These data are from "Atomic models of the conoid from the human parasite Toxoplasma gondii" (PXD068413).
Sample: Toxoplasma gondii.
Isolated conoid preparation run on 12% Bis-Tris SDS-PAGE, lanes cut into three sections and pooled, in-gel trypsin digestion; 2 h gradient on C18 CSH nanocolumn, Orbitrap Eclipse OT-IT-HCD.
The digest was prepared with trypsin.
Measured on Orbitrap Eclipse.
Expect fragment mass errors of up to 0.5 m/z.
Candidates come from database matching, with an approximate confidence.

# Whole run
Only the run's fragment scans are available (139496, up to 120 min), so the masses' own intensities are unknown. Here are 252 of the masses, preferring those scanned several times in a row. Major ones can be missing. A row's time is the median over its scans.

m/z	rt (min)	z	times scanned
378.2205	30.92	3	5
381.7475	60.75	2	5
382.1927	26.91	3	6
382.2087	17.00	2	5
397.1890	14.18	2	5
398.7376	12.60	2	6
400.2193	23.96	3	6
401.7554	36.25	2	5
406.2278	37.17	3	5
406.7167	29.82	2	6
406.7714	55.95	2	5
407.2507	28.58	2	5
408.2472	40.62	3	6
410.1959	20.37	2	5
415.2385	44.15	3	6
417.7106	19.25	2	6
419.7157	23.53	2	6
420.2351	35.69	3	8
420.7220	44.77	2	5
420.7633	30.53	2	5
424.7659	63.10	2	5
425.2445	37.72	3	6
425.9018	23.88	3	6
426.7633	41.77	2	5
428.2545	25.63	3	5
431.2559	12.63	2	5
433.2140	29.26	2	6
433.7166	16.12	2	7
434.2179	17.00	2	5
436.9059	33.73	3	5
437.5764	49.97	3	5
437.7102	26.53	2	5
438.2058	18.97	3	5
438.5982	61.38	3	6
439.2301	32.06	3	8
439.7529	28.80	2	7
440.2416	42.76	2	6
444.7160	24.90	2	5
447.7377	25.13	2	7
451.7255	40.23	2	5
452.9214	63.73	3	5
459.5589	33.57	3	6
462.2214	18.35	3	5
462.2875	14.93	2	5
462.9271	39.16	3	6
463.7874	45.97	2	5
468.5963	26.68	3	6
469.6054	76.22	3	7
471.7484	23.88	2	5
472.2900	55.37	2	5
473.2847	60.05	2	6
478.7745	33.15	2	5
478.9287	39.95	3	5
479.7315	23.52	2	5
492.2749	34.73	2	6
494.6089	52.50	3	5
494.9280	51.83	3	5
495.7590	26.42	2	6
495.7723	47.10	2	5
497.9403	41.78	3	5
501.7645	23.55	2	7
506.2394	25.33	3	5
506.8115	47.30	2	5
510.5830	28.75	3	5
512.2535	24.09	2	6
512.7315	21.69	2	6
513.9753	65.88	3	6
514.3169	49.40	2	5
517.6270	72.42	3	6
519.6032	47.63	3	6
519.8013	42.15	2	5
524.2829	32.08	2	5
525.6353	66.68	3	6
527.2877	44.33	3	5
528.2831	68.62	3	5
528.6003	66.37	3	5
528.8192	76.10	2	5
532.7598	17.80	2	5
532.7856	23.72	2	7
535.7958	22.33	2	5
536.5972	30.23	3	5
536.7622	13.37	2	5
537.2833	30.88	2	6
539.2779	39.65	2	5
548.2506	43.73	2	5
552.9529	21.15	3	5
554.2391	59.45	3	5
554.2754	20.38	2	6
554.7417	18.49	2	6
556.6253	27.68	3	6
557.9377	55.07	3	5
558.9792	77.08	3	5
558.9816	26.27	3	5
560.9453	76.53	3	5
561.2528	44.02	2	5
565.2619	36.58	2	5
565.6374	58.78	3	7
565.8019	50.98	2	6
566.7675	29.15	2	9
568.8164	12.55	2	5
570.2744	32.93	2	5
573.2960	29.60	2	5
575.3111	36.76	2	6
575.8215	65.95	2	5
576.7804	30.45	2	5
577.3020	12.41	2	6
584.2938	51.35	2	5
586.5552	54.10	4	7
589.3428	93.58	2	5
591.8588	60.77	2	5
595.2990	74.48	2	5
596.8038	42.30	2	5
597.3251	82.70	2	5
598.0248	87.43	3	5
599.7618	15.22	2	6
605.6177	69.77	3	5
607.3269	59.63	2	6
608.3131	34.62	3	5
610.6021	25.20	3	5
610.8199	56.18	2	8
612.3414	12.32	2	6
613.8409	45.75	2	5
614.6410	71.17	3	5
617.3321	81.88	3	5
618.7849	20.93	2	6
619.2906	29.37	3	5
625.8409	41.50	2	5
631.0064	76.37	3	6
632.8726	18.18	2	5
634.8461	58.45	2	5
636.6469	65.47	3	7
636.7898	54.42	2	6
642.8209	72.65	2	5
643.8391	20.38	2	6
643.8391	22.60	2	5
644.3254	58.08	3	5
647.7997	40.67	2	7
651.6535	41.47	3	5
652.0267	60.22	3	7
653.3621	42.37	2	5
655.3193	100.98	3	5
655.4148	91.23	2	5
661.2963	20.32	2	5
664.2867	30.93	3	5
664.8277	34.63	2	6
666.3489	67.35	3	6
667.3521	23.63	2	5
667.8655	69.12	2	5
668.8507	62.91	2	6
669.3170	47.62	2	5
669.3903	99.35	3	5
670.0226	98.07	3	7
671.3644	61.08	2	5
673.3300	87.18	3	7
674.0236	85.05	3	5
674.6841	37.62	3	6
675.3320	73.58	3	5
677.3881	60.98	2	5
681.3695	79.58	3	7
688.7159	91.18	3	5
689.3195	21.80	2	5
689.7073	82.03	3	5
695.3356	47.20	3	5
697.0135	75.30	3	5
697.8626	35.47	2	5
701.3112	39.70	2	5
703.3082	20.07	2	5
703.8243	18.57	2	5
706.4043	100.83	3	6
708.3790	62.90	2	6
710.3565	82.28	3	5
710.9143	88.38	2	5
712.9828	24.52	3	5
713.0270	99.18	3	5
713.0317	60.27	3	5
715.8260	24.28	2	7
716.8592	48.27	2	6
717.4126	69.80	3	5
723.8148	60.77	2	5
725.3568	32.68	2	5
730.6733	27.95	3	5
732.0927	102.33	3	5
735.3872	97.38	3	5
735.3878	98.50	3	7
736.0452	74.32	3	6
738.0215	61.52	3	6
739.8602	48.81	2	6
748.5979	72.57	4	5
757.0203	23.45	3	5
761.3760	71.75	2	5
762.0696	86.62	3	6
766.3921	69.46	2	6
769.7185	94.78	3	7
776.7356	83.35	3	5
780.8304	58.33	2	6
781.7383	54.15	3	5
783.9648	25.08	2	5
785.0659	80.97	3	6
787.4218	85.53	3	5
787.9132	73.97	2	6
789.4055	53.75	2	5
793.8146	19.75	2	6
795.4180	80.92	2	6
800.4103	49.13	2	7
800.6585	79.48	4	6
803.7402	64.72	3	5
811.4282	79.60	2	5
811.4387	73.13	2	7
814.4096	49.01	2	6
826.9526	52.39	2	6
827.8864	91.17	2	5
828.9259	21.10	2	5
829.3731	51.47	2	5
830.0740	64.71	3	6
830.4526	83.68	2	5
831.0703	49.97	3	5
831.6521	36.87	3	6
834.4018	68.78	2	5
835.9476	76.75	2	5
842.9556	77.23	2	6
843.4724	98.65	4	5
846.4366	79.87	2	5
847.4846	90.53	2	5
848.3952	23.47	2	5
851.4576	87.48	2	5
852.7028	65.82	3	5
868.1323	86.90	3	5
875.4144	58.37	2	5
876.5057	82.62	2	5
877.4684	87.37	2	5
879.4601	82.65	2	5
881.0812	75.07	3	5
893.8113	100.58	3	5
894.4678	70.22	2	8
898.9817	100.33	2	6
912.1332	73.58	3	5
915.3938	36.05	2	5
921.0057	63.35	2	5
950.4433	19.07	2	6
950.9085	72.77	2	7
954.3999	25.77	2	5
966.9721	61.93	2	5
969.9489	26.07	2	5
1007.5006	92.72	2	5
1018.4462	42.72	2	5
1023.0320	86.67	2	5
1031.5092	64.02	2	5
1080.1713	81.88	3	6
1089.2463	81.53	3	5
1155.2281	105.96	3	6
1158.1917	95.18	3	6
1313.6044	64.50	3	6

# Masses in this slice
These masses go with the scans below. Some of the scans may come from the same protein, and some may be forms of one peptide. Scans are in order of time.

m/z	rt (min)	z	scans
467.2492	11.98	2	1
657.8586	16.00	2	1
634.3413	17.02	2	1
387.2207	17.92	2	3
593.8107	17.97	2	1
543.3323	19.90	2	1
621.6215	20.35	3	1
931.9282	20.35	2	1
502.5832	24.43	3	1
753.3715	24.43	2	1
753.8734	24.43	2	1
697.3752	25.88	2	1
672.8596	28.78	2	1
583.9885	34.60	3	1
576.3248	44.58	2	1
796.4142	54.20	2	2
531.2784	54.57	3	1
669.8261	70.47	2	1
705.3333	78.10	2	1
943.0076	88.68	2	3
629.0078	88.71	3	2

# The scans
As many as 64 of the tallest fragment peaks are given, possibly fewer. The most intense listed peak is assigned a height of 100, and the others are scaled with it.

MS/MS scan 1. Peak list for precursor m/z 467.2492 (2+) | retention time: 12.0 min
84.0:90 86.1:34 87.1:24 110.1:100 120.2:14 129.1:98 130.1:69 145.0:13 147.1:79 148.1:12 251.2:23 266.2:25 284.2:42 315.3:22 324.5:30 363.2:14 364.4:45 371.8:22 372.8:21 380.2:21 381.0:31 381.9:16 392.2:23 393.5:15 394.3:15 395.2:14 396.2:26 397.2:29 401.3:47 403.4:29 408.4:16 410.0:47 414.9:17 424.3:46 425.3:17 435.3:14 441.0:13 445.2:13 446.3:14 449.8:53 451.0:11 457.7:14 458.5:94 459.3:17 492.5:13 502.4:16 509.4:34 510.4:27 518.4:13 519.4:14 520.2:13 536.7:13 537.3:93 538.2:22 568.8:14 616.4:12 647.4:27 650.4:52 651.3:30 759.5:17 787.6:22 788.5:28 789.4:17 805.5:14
Candidate: DGNHLIHK [confident]
Source protein: Heat shock protein 40, putative (TGME49_265310, A0A125YIC6)
Labelled peaks:
147.1	y1 +K
284.2	y2 +H
397.2	y3 +I
647.4	y5 +HL
324.5	y5²⁺
410.0	y7²⁺ +GN
424.3	b4
537.3	b5 +L
650.4	b6 +I
787.6	b7 +H
129.1	y1-H2O
266.2	y2-H2O
519.4	b5-H2O
145.0	a2
458.5	precursor-H2O²⁺
86.1	L/I immonium
110.1	H immonium
425.3	b4 13C
538.2	b5 13C

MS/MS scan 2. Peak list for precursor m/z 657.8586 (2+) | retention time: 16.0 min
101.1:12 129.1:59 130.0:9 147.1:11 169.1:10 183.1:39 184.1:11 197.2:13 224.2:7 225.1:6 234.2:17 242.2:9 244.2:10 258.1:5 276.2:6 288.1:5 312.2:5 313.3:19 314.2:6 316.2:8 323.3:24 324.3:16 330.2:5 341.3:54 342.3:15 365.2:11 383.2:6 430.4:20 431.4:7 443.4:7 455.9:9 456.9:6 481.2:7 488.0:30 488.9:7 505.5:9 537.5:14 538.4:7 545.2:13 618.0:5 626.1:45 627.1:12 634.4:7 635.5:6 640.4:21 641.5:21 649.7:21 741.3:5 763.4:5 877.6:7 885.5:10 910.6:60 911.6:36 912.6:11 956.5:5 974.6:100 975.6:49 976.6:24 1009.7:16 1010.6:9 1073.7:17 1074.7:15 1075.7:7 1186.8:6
Candidate: KIVPNEGM(+15.99)PVSK [confident]
Source protein: Heat shock protein 40, putative (TGME49_265310, A0A125YIC6)
Labelled peaks:
147.1	y1 +K
234.2	y2 +S
430.4	y4 +PV
634.4	y6 +GM(+15.99)
763.4	y7 +E
877.6	y8 +N
974.6	y9 +P
488.0	y9²⁺
1073.7	y10 +V
537.5	y10²⁺
1186.8	y11 +I
242.2	b2 +KI
341.3	b3 +V
885.5	b8
443.4	b8²⁺
129.1	y1-H2O
316.2	y3-NH3
956.5	y9-H2O
224.2	b2-H2O
323.3	b3-H2O
101.1	a1
313.3	a3
431.4	y4 13C
975.6	y9 13C

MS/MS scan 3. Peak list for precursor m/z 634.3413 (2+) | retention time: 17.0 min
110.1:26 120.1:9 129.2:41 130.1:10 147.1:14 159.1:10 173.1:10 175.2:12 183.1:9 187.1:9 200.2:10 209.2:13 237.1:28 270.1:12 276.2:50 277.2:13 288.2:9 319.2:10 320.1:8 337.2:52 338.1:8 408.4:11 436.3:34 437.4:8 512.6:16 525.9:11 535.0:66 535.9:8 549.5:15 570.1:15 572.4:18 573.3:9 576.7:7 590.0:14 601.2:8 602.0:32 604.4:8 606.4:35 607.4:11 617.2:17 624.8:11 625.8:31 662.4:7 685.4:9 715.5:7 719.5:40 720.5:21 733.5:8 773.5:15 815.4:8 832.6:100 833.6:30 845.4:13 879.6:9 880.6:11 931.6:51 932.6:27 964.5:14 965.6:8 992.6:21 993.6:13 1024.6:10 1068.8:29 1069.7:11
Candidate: AQHVLLSQDTR [confident]
Source protein: Casein kinase I (TGME49_289320, A0A125YW65)
Labelled peaks:
175.2	y1 +R
276.2	y2 +T
606.4	y5 +SQD
719.5	y6 +L
832.6	y7 +L
931.6	y8 +V
1068.8	y9 +H
535.0	y9²⁺
200.2	b2 +AQ
337.2	b3 +H
436.3	b4 +V
549.5	b5 +L
662.4	b6 +L
992.6	b9 +SQD
815.4	y7-NH3
183.1	b2-NH3
319.2	b3-H2O
408.4	a4
625.8	precursor-H2O²⁺
110.1	H immonium
437.4	b4 13C
607.4	y5 13C
720.5	y6 13C
833.6	y7 13C
932.6	y8 13C
993.6	b9 13C
1069.7	y9 13C

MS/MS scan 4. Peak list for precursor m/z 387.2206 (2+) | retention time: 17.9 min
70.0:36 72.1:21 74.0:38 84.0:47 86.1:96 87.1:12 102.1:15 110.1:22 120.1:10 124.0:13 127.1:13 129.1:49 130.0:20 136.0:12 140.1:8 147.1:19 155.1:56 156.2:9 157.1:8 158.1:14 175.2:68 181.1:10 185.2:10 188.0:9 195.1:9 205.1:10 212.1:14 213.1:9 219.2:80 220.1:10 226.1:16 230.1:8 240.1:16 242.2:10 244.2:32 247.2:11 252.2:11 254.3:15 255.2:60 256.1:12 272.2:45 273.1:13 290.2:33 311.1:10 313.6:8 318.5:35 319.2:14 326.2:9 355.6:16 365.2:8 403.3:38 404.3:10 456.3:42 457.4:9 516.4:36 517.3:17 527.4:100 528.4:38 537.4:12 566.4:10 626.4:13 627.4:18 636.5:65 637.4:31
Candidate: M(+15.99)VAAIPR [fairly confident]
Source protein: Reticulon-like protein (TGME49_226430, S8F0X6)
Labelled peaks:
175.2	y1 +R
272.2	y2 +P
456.3	y4 +AI
527.4	y5 +A
626.4	y6 +V
247.2	b2 +M(+15.99)V
158.1	y1-NH3
254.3	y2-H2O
120.1	a1
219.2	a2
290.2	a3
70.0	P immonium
72.1	V immonium
86.1	L/I immonium
457.4	y4 13C
528.4	y5 13C

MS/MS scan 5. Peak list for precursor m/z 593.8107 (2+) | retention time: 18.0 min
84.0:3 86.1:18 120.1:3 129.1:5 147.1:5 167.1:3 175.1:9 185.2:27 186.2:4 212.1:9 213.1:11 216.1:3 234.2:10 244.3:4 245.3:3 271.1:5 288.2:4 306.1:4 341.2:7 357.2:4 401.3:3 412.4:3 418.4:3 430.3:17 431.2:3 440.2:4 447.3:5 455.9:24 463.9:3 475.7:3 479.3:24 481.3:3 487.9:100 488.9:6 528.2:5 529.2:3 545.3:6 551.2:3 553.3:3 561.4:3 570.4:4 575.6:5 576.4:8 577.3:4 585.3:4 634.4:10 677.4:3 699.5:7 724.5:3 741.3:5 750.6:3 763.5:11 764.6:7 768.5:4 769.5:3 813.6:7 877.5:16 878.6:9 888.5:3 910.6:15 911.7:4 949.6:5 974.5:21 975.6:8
Relative to scan 2, this peptide measures about 128.10 Da lighter. The peaks in common include scan 2's y1, y2, y4, y6, y7, y8, y9 and y9²⁺. Moved by the same mass: scan 2's b3 to 213.1 (b2 here).
Candidate: IVPNEGM(+15.99)PVSK [confident]
Source protein: Heat shock protein 40, putative (TGME49_265310, A0A125YIC6)
Labelled peaks:
147.1	y1 +K
234.2	y2 +S
430.3	y4 +PV
634.4	y6 +GM(+15.99)
763.5	y7 +E
877.5	y8 +N
974.5	y9 +P
487.9	y9²⁺
213.1	b2 +IV
553.3	b5 +PNE
129.1	y1-H2O
216.1	y2-H2O
185.2	a2
431.2	y4 13C
764.6	y7 13C
878.6	y8 13C
975.6	y9 13C

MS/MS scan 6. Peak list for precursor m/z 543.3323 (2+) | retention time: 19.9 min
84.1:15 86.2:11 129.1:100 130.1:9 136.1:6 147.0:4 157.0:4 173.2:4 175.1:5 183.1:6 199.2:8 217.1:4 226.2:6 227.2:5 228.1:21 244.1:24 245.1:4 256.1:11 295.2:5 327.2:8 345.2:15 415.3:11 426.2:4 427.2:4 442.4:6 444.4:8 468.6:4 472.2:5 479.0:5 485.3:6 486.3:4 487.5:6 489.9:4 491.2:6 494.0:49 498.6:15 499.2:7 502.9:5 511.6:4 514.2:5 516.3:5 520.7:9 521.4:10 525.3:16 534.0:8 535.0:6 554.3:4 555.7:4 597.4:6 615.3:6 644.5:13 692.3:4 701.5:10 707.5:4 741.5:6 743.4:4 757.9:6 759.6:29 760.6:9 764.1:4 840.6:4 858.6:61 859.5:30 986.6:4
Candidate: VKVDTVVTPK [confident]
Source protein: Heat shock protein 40, putative (TGME49_265310, A0A125YIC6)
Labelled peaks:
147.0	y1 +K
244.1	y2 +P
345.2	y3 +T
444.4	y4 +V
644.5	y6 +TV
759.6	y7 +D
858.6	y8 +V
986.6	y9 +K
494.0	y9²⁺
228.1	b2 +VK
442.4	b4 +VD
129.1	y1-H2O
226.2	y2-H2O
840.6	y8-H2O
525.3	b5-H2O or y5-H2O
760.6	y7 13C
859.5	y8 13C

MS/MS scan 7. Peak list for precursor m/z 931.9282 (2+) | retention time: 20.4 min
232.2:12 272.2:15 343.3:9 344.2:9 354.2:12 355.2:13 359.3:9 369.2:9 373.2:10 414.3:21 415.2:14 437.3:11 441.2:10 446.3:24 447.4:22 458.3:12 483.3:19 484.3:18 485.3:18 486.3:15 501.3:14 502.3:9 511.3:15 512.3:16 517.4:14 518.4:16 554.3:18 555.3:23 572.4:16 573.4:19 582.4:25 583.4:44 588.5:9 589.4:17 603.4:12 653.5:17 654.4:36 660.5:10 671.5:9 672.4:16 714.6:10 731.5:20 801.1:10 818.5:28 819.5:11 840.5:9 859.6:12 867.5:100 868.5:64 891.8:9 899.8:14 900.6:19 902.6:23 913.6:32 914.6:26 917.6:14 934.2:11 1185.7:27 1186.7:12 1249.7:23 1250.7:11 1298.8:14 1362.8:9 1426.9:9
Candidate: M(+15.99)PQQLGQM(+15.99)VSQQNEGR [confident]
Source protein: Hrf1 family protein (TGME49_268720, S8G926)
Labelled peaks:
232.2	y2 +GR
603.4	y5 +QNE
731.5	y6 +Q
818.5	y7 +S
917.6	y8 +V
1249.7	y11 +GQM(+15.99)
1362.8	y12 +L
373.2	b3 +M(+15.99)PQ
501.3	b4 +Q
671.5	b6 +LG
343.3	y3-H2O
458.3	y4-NH3
900.6	y8-NH3
355.2	b3-H2O
483.3	b4-H2O
653.5	b6-H2O
654.4	b6-NH3
819.5	y7 13C
1250.7	y11 13C

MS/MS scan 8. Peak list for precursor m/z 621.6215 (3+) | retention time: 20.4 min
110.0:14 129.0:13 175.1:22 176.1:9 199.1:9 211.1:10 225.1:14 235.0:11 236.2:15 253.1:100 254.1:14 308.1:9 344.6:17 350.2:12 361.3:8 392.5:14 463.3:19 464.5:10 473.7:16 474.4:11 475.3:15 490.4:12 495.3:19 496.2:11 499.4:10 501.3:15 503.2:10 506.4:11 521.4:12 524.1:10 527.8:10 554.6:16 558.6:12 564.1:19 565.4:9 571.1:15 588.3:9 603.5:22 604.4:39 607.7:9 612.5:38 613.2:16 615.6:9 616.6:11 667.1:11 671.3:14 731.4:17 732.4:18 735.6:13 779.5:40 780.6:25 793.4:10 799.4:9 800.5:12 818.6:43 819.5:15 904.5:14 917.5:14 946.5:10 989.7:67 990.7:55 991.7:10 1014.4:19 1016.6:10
The same neutral mass as scan 7, at another charge and at about the same time. Recurring here: scan 7's b4, b6, y5, y6, y7 and y8.
Candidate: M(+15.99)PQQLGQM(+15.99)VSQQNEGR [confident]
Source protein: Hrf1 family protein (TGME49_268720, S8G926)
Labelled peaks:
175.1	y1 +R
361.3	y3 +EG
475.3	y4 +N
603.5	y5 +Q
731.4	y6 +Q
818.6	y7 +S
917.5	y8 +V
501.3	b4
671.3	b6 +LG
799.4	b7 +Q
946.5	b8 +M(+15.99)
473.7	b8²⁺
800.5	y7-H2O
819.5	y7 13C

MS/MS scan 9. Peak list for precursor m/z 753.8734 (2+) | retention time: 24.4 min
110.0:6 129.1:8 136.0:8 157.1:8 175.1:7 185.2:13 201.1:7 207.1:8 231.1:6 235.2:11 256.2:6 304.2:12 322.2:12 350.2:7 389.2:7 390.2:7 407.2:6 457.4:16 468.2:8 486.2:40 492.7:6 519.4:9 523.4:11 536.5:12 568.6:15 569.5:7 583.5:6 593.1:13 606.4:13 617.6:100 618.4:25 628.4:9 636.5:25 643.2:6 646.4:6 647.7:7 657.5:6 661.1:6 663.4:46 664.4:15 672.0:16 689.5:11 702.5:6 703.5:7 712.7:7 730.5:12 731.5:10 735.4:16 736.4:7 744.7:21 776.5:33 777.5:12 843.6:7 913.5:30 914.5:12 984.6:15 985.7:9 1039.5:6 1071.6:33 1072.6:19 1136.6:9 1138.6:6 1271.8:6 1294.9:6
Candidate: YASISAHLGSEQSR with an M+1 precursor [confident]
Source protein: Casein kinase I (TGME49_289320, A0A125YW65)
Labelled peaks:
390.2	y3 +QSR
519.4	y4 +E
606.4	y5 +S
663.4	y6 +G
776.5	y7 +L
913.5	y8 +H
457.4	y8²⁺
984.6	y9 +A
1071.6	y10 +S
536.5	y10²⁺
593.1	y11²⁺ +I
1271.8	y12 +S
636.5	y12²⁺
672.0	y13²⁺ +A
235.2	b2 +YA
322.2	b3 +S
730.5	b7
843.6	b8 +L
646.4	y6-NH3
304.2	b3-H2O
207.1	a2
407.2	a4
702.5	a7
744.7	precursor-H2O²⁺
664.4	y6 13C
777.5	y7 13C
914.5	y8 13C
985.7	y9 13C
1072.6	y10 13C

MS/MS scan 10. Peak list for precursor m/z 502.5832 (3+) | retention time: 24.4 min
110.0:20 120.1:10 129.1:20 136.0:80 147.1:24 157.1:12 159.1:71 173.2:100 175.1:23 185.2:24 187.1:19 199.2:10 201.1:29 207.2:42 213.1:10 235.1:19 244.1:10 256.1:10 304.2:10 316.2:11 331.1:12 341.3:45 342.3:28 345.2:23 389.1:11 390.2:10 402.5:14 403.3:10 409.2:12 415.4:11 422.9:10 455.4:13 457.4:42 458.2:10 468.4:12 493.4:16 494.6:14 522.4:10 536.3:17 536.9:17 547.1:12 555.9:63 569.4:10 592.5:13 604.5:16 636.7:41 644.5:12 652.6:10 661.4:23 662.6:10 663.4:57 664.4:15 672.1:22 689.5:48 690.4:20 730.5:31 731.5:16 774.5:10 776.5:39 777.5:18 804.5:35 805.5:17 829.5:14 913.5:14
Candidate: YASISAHLGSEQSR [confident]
Source protein: Casein kinase I (TGME49_289320, A0A125YW65)
Labelled peaks:
175.1	y1 +R
663.4	y6
776.5	y7 +L
389.1	y7²⁺
913.5	y8 +H
457.4	y8²⁺
536.3	y10²⁺ +SA
636.7	y12²⁺ +SI
672.1	y13²⁺ +A
235.1	b2 +YA
522.4	b5 +SIS
730.5	b7 +AH
207.2	a2
110.0	H immonium
136.0	Y immonium
664.4	y6 13C
731.5	b7 13C
777.5	y7 13C

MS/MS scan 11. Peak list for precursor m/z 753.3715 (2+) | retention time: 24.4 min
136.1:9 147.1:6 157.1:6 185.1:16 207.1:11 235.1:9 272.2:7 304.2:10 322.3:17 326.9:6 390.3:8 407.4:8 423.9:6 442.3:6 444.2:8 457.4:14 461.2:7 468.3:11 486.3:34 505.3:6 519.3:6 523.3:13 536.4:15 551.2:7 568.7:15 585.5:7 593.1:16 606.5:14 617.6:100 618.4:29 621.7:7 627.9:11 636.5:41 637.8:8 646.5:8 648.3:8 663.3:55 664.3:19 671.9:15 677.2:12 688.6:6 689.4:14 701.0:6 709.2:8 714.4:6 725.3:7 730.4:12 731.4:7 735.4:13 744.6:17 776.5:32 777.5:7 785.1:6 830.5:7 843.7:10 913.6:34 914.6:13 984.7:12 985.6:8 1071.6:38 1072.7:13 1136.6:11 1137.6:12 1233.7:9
The same neutral mass as scan 10, at another charge and at about the same time. The peaks in common include scan 10's b7, y6, y7, y8, y8²⁺, y10²⁺, y12²⁺ and y13²⁺.
Candidate: YASISAHLGSEQSR [confident]
Source protein: Casein kinase I (TGME49_289320, A0A125YW65)
Labelled peaks:
390.3	y3 +QSR
519.3	y4 +E
606.5	y5 +S
663.3	y6 +G
776.5	y7 +L
913.6	y8 +H
457.4	y8²⁺
984.7	y9 +A
1071.6	y10 +S
536.4	y10²⁺
593.1	y11²⁺ +I
636.5	y12²⁺ +S
671.9	y13²⁺ +A
322.3	b3 +YAS
730.4	b7
843.7	b8 +L
304.2	b3-H2O
505.3	b5-NH3
207.1	a2
407.4	a4
744.6	precursor-H2O²⁺
664.3	y6 13C
731.4	b7 13C
777.5	y7 13C
914.6	y8 13C
985.6	y9 13C
1072.7	y10 13C

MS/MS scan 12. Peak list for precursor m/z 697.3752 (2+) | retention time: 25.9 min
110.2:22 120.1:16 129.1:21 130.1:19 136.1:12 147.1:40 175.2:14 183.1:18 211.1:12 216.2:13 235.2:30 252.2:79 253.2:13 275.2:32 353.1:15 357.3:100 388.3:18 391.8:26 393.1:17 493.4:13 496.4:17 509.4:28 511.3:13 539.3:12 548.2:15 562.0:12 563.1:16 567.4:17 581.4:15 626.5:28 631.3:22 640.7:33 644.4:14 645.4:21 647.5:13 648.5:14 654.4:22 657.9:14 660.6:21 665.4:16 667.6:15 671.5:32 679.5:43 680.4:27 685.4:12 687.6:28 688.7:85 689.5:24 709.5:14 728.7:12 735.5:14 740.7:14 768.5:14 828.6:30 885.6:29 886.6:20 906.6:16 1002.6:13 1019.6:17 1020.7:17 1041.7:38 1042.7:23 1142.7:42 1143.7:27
Candidate: NHTGVGPSSSIPLK [confident]
Source protein: Casein kinase I (TGME49_289320, A0A125YW65)
Labelled peaks:
147.1	y1 +K
357.3	y3 +PL
644.4	y6 +SSI
828.6	y8 +PS
885.6	y9 +G
1041.7	y11 +GV
1142.7	y12 +T
640.7	y13²⁺ +H
252.2	b2 +NH
353.1	b3 +T
509.4	b5 +GV
235.2	b2-NH3
548.2	b6-H2O
645.4	b7-H2O
906.6	b10-H2O
1019.6	b11-H2O
688.7	precursor-H2O²⁺
110.2	H immonium
886.6	y9 13C
1042.7	y11 13C
1143.7	y12 13C

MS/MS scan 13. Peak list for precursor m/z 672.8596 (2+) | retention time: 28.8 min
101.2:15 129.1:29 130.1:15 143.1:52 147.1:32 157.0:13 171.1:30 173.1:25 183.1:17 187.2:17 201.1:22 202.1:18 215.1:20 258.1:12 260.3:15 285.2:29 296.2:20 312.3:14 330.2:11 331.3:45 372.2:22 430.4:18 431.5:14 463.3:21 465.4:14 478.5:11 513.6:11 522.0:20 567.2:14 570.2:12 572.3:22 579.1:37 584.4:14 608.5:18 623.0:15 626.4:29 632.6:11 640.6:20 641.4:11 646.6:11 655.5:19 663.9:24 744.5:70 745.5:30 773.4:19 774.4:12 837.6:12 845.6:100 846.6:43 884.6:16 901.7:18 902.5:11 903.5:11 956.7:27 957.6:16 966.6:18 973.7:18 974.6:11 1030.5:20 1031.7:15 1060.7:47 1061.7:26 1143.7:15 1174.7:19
Candidate: GLNSQTGQEVALK [confident]
Source protein: Casein kinase I (TGME49_289320, A0A125YW65)
Labelled peaks:
147.1	y1 +K
260.3	y2 +L
331.3	y3 +A
430.4	y4 +V
744.5	y7 +GQE
845.6	y8 +T
973.7	y9 +Q
1060.7	y10 +S
1174.7	y11 +N
171.1	b2 +GL
285.2	b3 +N
372.2	b4 +S
129.1	y1-H2O
143.1	a2
663.9	precursor-H2O²⁺
745.5	y7 13C
846.6	y8 13C
974.6	y9 13C
1061.7	y10 13C

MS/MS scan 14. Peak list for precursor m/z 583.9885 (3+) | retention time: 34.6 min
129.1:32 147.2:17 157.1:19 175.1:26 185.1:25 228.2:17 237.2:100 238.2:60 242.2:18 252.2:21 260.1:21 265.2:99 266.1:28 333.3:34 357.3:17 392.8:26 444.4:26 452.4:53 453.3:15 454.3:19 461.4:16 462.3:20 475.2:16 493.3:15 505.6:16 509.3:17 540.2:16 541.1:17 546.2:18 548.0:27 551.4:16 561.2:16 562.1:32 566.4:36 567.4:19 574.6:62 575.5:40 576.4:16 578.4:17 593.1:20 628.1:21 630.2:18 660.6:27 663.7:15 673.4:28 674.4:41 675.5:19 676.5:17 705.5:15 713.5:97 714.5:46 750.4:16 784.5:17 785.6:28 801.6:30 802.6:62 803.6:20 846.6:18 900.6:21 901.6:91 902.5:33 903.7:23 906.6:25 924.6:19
Against scan 12, this peptide measures about 356.21 Da heavier. Shared peaks include scan 12's b2, b5 and y1. Shifted by that mass: scan 12's y3 to 713.5 (y6 here).
Candidate: NHTGVGPSSSIPLKDLK [confident]
Source protein: Casein kinase I (TGME49_289320, A0A125YW65)
Labelled peaks:
147.2	y1 +K
260.1	y2 +L
713.5	y6
593.1	y11²⁺
546.2	y16³⁺
252.2	b2 +NH
509.3	b5 +TGV
566.4	b6 +G
750.4	b8 +PS
802.6	b16²⁺
129.1	y1-H2O
242.2	y2-H2O
714.5	y6 13C

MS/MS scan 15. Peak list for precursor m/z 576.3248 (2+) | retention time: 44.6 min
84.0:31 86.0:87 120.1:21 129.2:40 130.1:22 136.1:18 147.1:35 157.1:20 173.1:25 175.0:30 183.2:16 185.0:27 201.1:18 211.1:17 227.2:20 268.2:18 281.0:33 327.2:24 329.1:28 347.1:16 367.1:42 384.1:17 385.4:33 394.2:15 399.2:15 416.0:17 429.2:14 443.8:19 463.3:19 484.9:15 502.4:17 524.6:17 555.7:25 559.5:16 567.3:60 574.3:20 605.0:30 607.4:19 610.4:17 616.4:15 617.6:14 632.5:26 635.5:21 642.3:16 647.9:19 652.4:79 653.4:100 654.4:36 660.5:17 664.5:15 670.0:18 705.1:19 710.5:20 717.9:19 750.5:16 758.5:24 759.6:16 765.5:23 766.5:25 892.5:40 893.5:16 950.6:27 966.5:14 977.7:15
Candidate: none found

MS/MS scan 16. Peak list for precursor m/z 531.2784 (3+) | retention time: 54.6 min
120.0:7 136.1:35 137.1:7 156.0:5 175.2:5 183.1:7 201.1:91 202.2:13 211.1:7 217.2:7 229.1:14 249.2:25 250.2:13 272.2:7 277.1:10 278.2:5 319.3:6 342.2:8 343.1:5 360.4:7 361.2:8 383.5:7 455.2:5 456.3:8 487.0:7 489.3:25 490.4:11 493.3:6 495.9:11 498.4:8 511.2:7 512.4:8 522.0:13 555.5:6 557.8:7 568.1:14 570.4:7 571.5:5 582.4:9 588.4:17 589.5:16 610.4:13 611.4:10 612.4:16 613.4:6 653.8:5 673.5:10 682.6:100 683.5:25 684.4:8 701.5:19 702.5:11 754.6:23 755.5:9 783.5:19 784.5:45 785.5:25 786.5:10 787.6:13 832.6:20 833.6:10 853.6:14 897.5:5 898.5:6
Candidate: DIGGDGSHVALNALPR [confident]
Source protein: Hrf1 family protein (TGME49_268720, S8G926)
Labelled peaks:
175.2	y1 +R
272.2	y2 +P
456.3	y4 +AL
570.4	y5 +N
754.6	y7 +AL
853.6	y8 +V
495.9	y9²⁺ +H
568.1	y11²⁺ +GS
682.6	y14²⁺ +GGD
229.1	b2 +DI
673.5	y14-H2O²⁺
211.1	b2-H2O
361.2	b8-H2O²⁺
201.1	a2
755.5	y7 13C

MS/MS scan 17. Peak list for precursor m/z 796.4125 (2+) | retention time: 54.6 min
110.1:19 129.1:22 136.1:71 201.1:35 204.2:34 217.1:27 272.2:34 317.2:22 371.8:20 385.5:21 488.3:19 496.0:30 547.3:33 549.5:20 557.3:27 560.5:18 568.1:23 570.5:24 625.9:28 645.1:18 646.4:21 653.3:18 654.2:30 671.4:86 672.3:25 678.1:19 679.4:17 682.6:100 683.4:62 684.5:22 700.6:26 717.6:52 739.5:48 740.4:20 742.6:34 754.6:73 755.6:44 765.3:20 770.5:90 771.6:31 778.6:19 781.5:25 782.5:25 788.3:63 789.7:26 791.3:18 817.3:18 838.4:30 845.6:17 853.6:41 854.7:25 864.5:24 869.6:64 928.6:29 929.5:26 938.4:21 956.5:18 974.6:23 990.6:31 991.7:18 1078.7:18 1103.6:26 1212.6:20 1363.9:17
Same neutral mass as scan 16, at another charge and at about the same time. The peaks in common include that scan's y2, y5, y7, y8, y9²⁺, y11²⁺ and y14²⁺.
Candidate: DIGGDGSHVALNALPR [confident]
Source protein: Hrf1 family protein (TGME49_268720, S8G926)
Labelled peaks:
272.2	y2 +PR
570.5	y5 +NAL
754.6	y7 +AL
853.6	y8 +V
990.6	y9 +H
496.0	y9²⁺
568.1	y11²⁺ +GS
654.2	y13²⁺ +GD
682.6	y14²⁺ +G
838.4	b9
201.1	a2
110.1	H immonium
755.6	y7 13C
854.7	y8 13C
991.7	y9 13C

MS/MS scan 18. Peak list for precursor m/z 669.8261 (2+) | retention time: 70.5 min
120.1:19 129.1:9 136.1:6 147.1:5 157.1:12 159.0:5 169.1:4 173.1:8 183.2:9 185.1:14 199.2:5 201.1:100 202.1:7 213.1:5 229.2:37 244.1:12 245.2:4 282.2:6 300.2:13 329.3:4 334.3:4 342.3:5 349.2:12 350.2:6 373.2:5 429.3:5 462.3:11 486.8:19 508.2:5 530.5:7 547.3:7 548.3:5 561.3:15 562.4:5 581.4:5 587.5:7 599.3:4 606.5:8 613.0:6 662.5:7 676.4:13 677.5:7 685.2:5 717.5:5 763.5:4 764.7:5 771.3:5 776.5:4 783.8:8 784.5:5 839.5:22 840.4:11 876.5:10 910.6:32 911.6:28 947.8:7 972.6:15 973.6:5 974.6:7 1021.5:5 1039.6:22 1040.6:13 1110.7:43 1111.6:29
Candidate: DIAEAYDVLSDK [confident]
Source protein: Heat shock protein 40, putative (TGME49_265310, A0A125YIC6)
Labelled peaks:
147.1	y1 +K
349.2	y3 +SD
462.3	y4 +L
561.3	y5 +V
676.4	y6 +D
839.5	y7 +Y
910.6	y8 +A
1039.6	y9 +E
1110.7	y10 +A
229.2	b2 +DI
300.2	b3 +A
429.3	b4 +E
244.1	y2-H2O
1021.5	y9-H2O
282.2	b3-H2O
972.6	b9-H2O
201.1	a2
136.1	Y immonium
562.4	y5 13C
677.5	y6 13C
840.4	y7 13C
973.6	b9-H2O 13C
1040.6	y9 13C
1111.6	y10 13C

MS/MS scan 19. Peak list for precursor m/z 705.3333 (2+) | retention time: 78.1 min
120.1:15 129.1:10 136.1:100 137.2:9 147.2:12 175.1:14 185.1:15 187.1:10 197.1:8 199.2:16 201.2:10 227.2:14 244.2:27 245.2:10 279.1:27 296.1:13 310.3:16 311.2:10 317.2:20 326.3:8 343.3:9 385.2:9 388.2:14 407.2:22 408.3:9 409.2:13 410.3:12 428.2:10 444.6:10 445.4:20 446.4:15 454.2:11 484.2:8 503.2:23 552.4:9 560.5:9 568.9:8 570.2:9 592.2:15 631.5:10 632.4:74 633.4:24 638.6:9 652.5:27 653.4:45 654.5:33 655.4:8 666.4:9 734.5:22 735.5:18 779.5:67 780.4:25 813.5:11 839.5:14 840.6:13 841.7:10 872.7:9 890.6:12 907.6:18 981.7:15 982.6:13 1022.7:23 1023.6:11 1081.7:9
Candidate: (-17.03)-QIYDQFGEEGLK [confident]
Source protein: Heat shock protein 40, putative (TGME49_265310, A0A125YIC6)
Labelled peaks:
147.2	y1 +K
446.4	y4 +EGL
632.4	y6 +GE
779.5	y7 +F
907.6	y8 +Q
1022.7	y9 +D
388.2	b3 +(-17.03)-QIY
503.2	b4 +D
631.5	b5 +Q
120.1	F immonium
136.1	Y immonium
633.4	y6 13C
780.4	y7 13C
1023.6	y9 13C

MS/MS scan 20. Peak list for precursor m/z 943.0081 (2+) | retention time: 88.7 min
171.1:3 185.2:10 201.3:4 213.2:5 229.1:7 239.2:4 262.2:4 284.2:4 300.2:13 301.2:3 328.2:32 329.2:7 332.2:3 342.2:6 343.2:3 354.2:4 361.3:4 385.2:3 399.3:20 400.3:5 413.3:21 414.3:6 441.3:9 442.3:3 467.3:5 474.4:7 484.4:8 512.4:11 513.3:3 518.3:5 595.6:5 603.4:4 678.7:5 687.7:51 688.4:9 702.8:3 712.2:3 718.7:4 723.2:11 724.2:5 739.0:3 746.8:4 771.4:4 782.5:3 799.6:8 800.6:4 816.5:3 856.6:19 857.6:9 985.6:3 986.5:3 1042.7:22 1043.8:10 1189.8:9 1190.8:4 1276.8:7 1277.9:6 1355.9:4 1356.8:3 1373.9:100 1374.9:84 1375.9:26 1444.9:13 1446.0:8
Candidate: VLDLAPSFGEGPVEIVSR [confident]
Source protein: Reticulon-like protein (TGME49_226430, S8F0X6)
Labelled peaks:
262.2	y2 +SR
361.3	y3 +V
474.4	y4 +I
603.4	y5 +E
799.6	y7 +PV
856.6	y8 +G
985.6	y9 +E
1042.7	y10 +G
1189.8	y11 +F
595.6	y11²⁺
1276.8	y12 +S
1373.9	y13 +P
687.7	y13²⁺
1444.9	y14 +A
723.2	y14²⁺
213.2	b2 +VL
328.2	b3 +D
441.3	b4 +L
512.4	b5 +A
782.5	y7-NH3
1355.9	y13-H2O
185.2	a2
300.2	a3
413.3	a4
442.3	b4 13C
513.3	b5 13C
800.6	y7 13C
857.6	y8 13C
1043.8	y10 13C
1190.8	y11 13C
1277.9	y12 13C
1374.9	y13 13C
1446.0	y14 13C

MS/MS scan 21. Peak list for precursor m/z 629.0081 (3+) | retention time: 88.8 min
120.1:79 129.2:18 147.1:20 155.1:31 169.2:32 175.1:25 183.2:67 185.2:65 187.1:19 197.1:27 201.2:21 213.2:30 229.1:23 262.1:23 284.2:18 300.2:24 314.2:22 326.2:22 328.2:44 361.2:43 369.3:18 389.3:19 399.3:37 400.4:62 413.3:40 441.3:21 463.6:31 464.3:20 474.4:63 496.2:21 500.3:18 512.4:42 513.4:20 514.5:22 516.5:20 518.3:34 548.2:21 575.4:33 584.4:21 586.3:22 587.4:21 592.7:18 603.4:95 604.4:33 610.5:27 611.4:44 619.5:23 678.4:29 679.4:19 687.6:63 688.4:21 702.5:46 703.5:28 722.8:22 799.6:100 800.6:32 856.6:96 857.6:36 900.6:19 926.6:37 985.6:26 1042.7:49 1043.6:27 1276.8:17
Same neutral mass as scan 20, in a different charge state and at about the same time. Recurring here: that scan's y5, y7, y8, y9, y10, y12, y13²⁺ and y14²⁺.
Candidate: VLDLAPSFGEGPVEIVSR [confident]
Source protein: Reticulon-like protein (TGME49_226430, S8F0X6)
Labelled peaks:
175.1	y1 +R
262.1	y2 +S
361.2	y3 +V
474.4	y4 +I
603.4	y5 +E
702.5	y6 +V
799.6	y7 +P
400.4	y7²⁺
856.6	y8 +G
985.6	y9 +E
1042.7	y10 +G
1276.8	y12 +SF
687.6	y13²⁺ +P
722.8	y14²⁺ +A
213.2	b2 +VL
328.2	b3 +D
441.3	b4 +L
512.4	b5 +A
900.6	b9
592.7	b12²⁺ +EGP
185.2	a2
586.3	y11-H2O²⁺ or y5-NH3
678.4	b7-H2O or y13-H2O²⁺
120.1	F immonium
604.4	y5 13C
800.6	y7 13C
857.6	y8 13C
1043.6	y10 13C

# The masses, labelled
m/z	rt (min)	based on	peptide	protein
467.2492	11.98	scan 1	DGNHLIHK	Heat shock protein 40, putative (A0A125YIC6)
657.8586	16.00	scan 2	KIVPNEGM(+15.99)PVSK	Heat shock protein 40, putative (A0A125YIC6)
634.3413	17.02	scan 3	AQHVLLSQDTR	Casein kinase I (A0A125YW65)
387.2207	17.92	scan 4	M(+15.99)VAAIPR	Reticulon-like protein (S8F0X6)
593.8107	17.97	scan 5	IVPNEGM(+15.99)PVSK	Heat shock protein 40, putative (A0A125YIC6)
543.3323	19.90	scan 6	VKVDTVVTPK	Heat shock protein 40, putative (A0A125YIC6)
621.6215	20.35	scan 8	M(+15.99)PQQLGQM(+15.99)VSQQNEGR	Hrf1 family protein (S8G926)
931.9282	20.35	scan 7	M(+15.99)PQQLGQM(+15.99)VSQQNEGR	Hrf1 family protein (S8G926)
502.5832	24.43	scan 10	YASISAHLGSEQSR	Casein kinase I (A0A125YW65)
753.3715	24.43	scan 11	YASISAHLGSEQSR	Casein kinase I (A0A125YW65)
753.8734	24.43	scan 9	YASISAHLGSEQSR with an M+1 precursor	Casein kinase I (A0A125YW65)
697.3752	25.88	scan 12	NHTGVGPSSSIPLK	Casein kinase I (A0A125YW65)
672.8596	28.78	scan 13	GLNSQTGQEVALK	Casein kinase I (A0A125YW65)
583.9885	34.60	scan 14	NHTGVGPSSSIPLKDLK	Casein kinase I (A0A125YW65)
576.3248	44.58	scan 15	unknown	-
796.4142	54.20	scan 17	DIGGDGSHVALNALPR	Hrf1 family protein (S8G926)
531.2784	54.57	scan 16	DIGGDGSHVALNALPR	Hrf1 family protein (S8G926)
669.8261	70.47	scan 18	DIAEAYDVLSDK	Heat shock protein 40, putative (A0A125YIC6)
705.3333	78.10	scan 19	(-17.03)-QIYDQFGEEGLK	Heat shock protein 40, putative (A0A125YIC6)
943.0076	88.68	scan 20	VLDLAPSFGEGPVEIVSR	Reticulon-like protein (S8F0X6)
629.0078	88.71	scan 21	VLDLAPSFGEGPVEIVSR	Reticulon-like protein (S8F0X6)

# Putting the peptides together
- Scans 1, 2, 5, 6, 18 and 19: 6 peptides of Heat shock protein 40, putative (TGME49_265310, A0A125YIC6). These scans cover residues 51-62, 66-77, 245-252, 278-287 and 290-301 of its 336 residues.
- Scans 3, 9, 10, 11, 12, 13 and 14: 5 peptides of Casein kinase I (TGME49_289320, A0A125YW65). These scans cover residues 9-25, 47-59, 200-213 and 329-339 of its 432 residues.
- Scans 4, 20 and 21: 2 peptides of Reticulon-like protein (TGME49_226430, S8F0X6). These scans cover residues 72-89 and 184-190 of its 196 residues.
- Scans 7, 8, 16 and 17: 2 peptides of Hrf1 family protein (TGME49_268720, S8G926). These scans cover residues 115-130 and 219-234 of its 474 residues.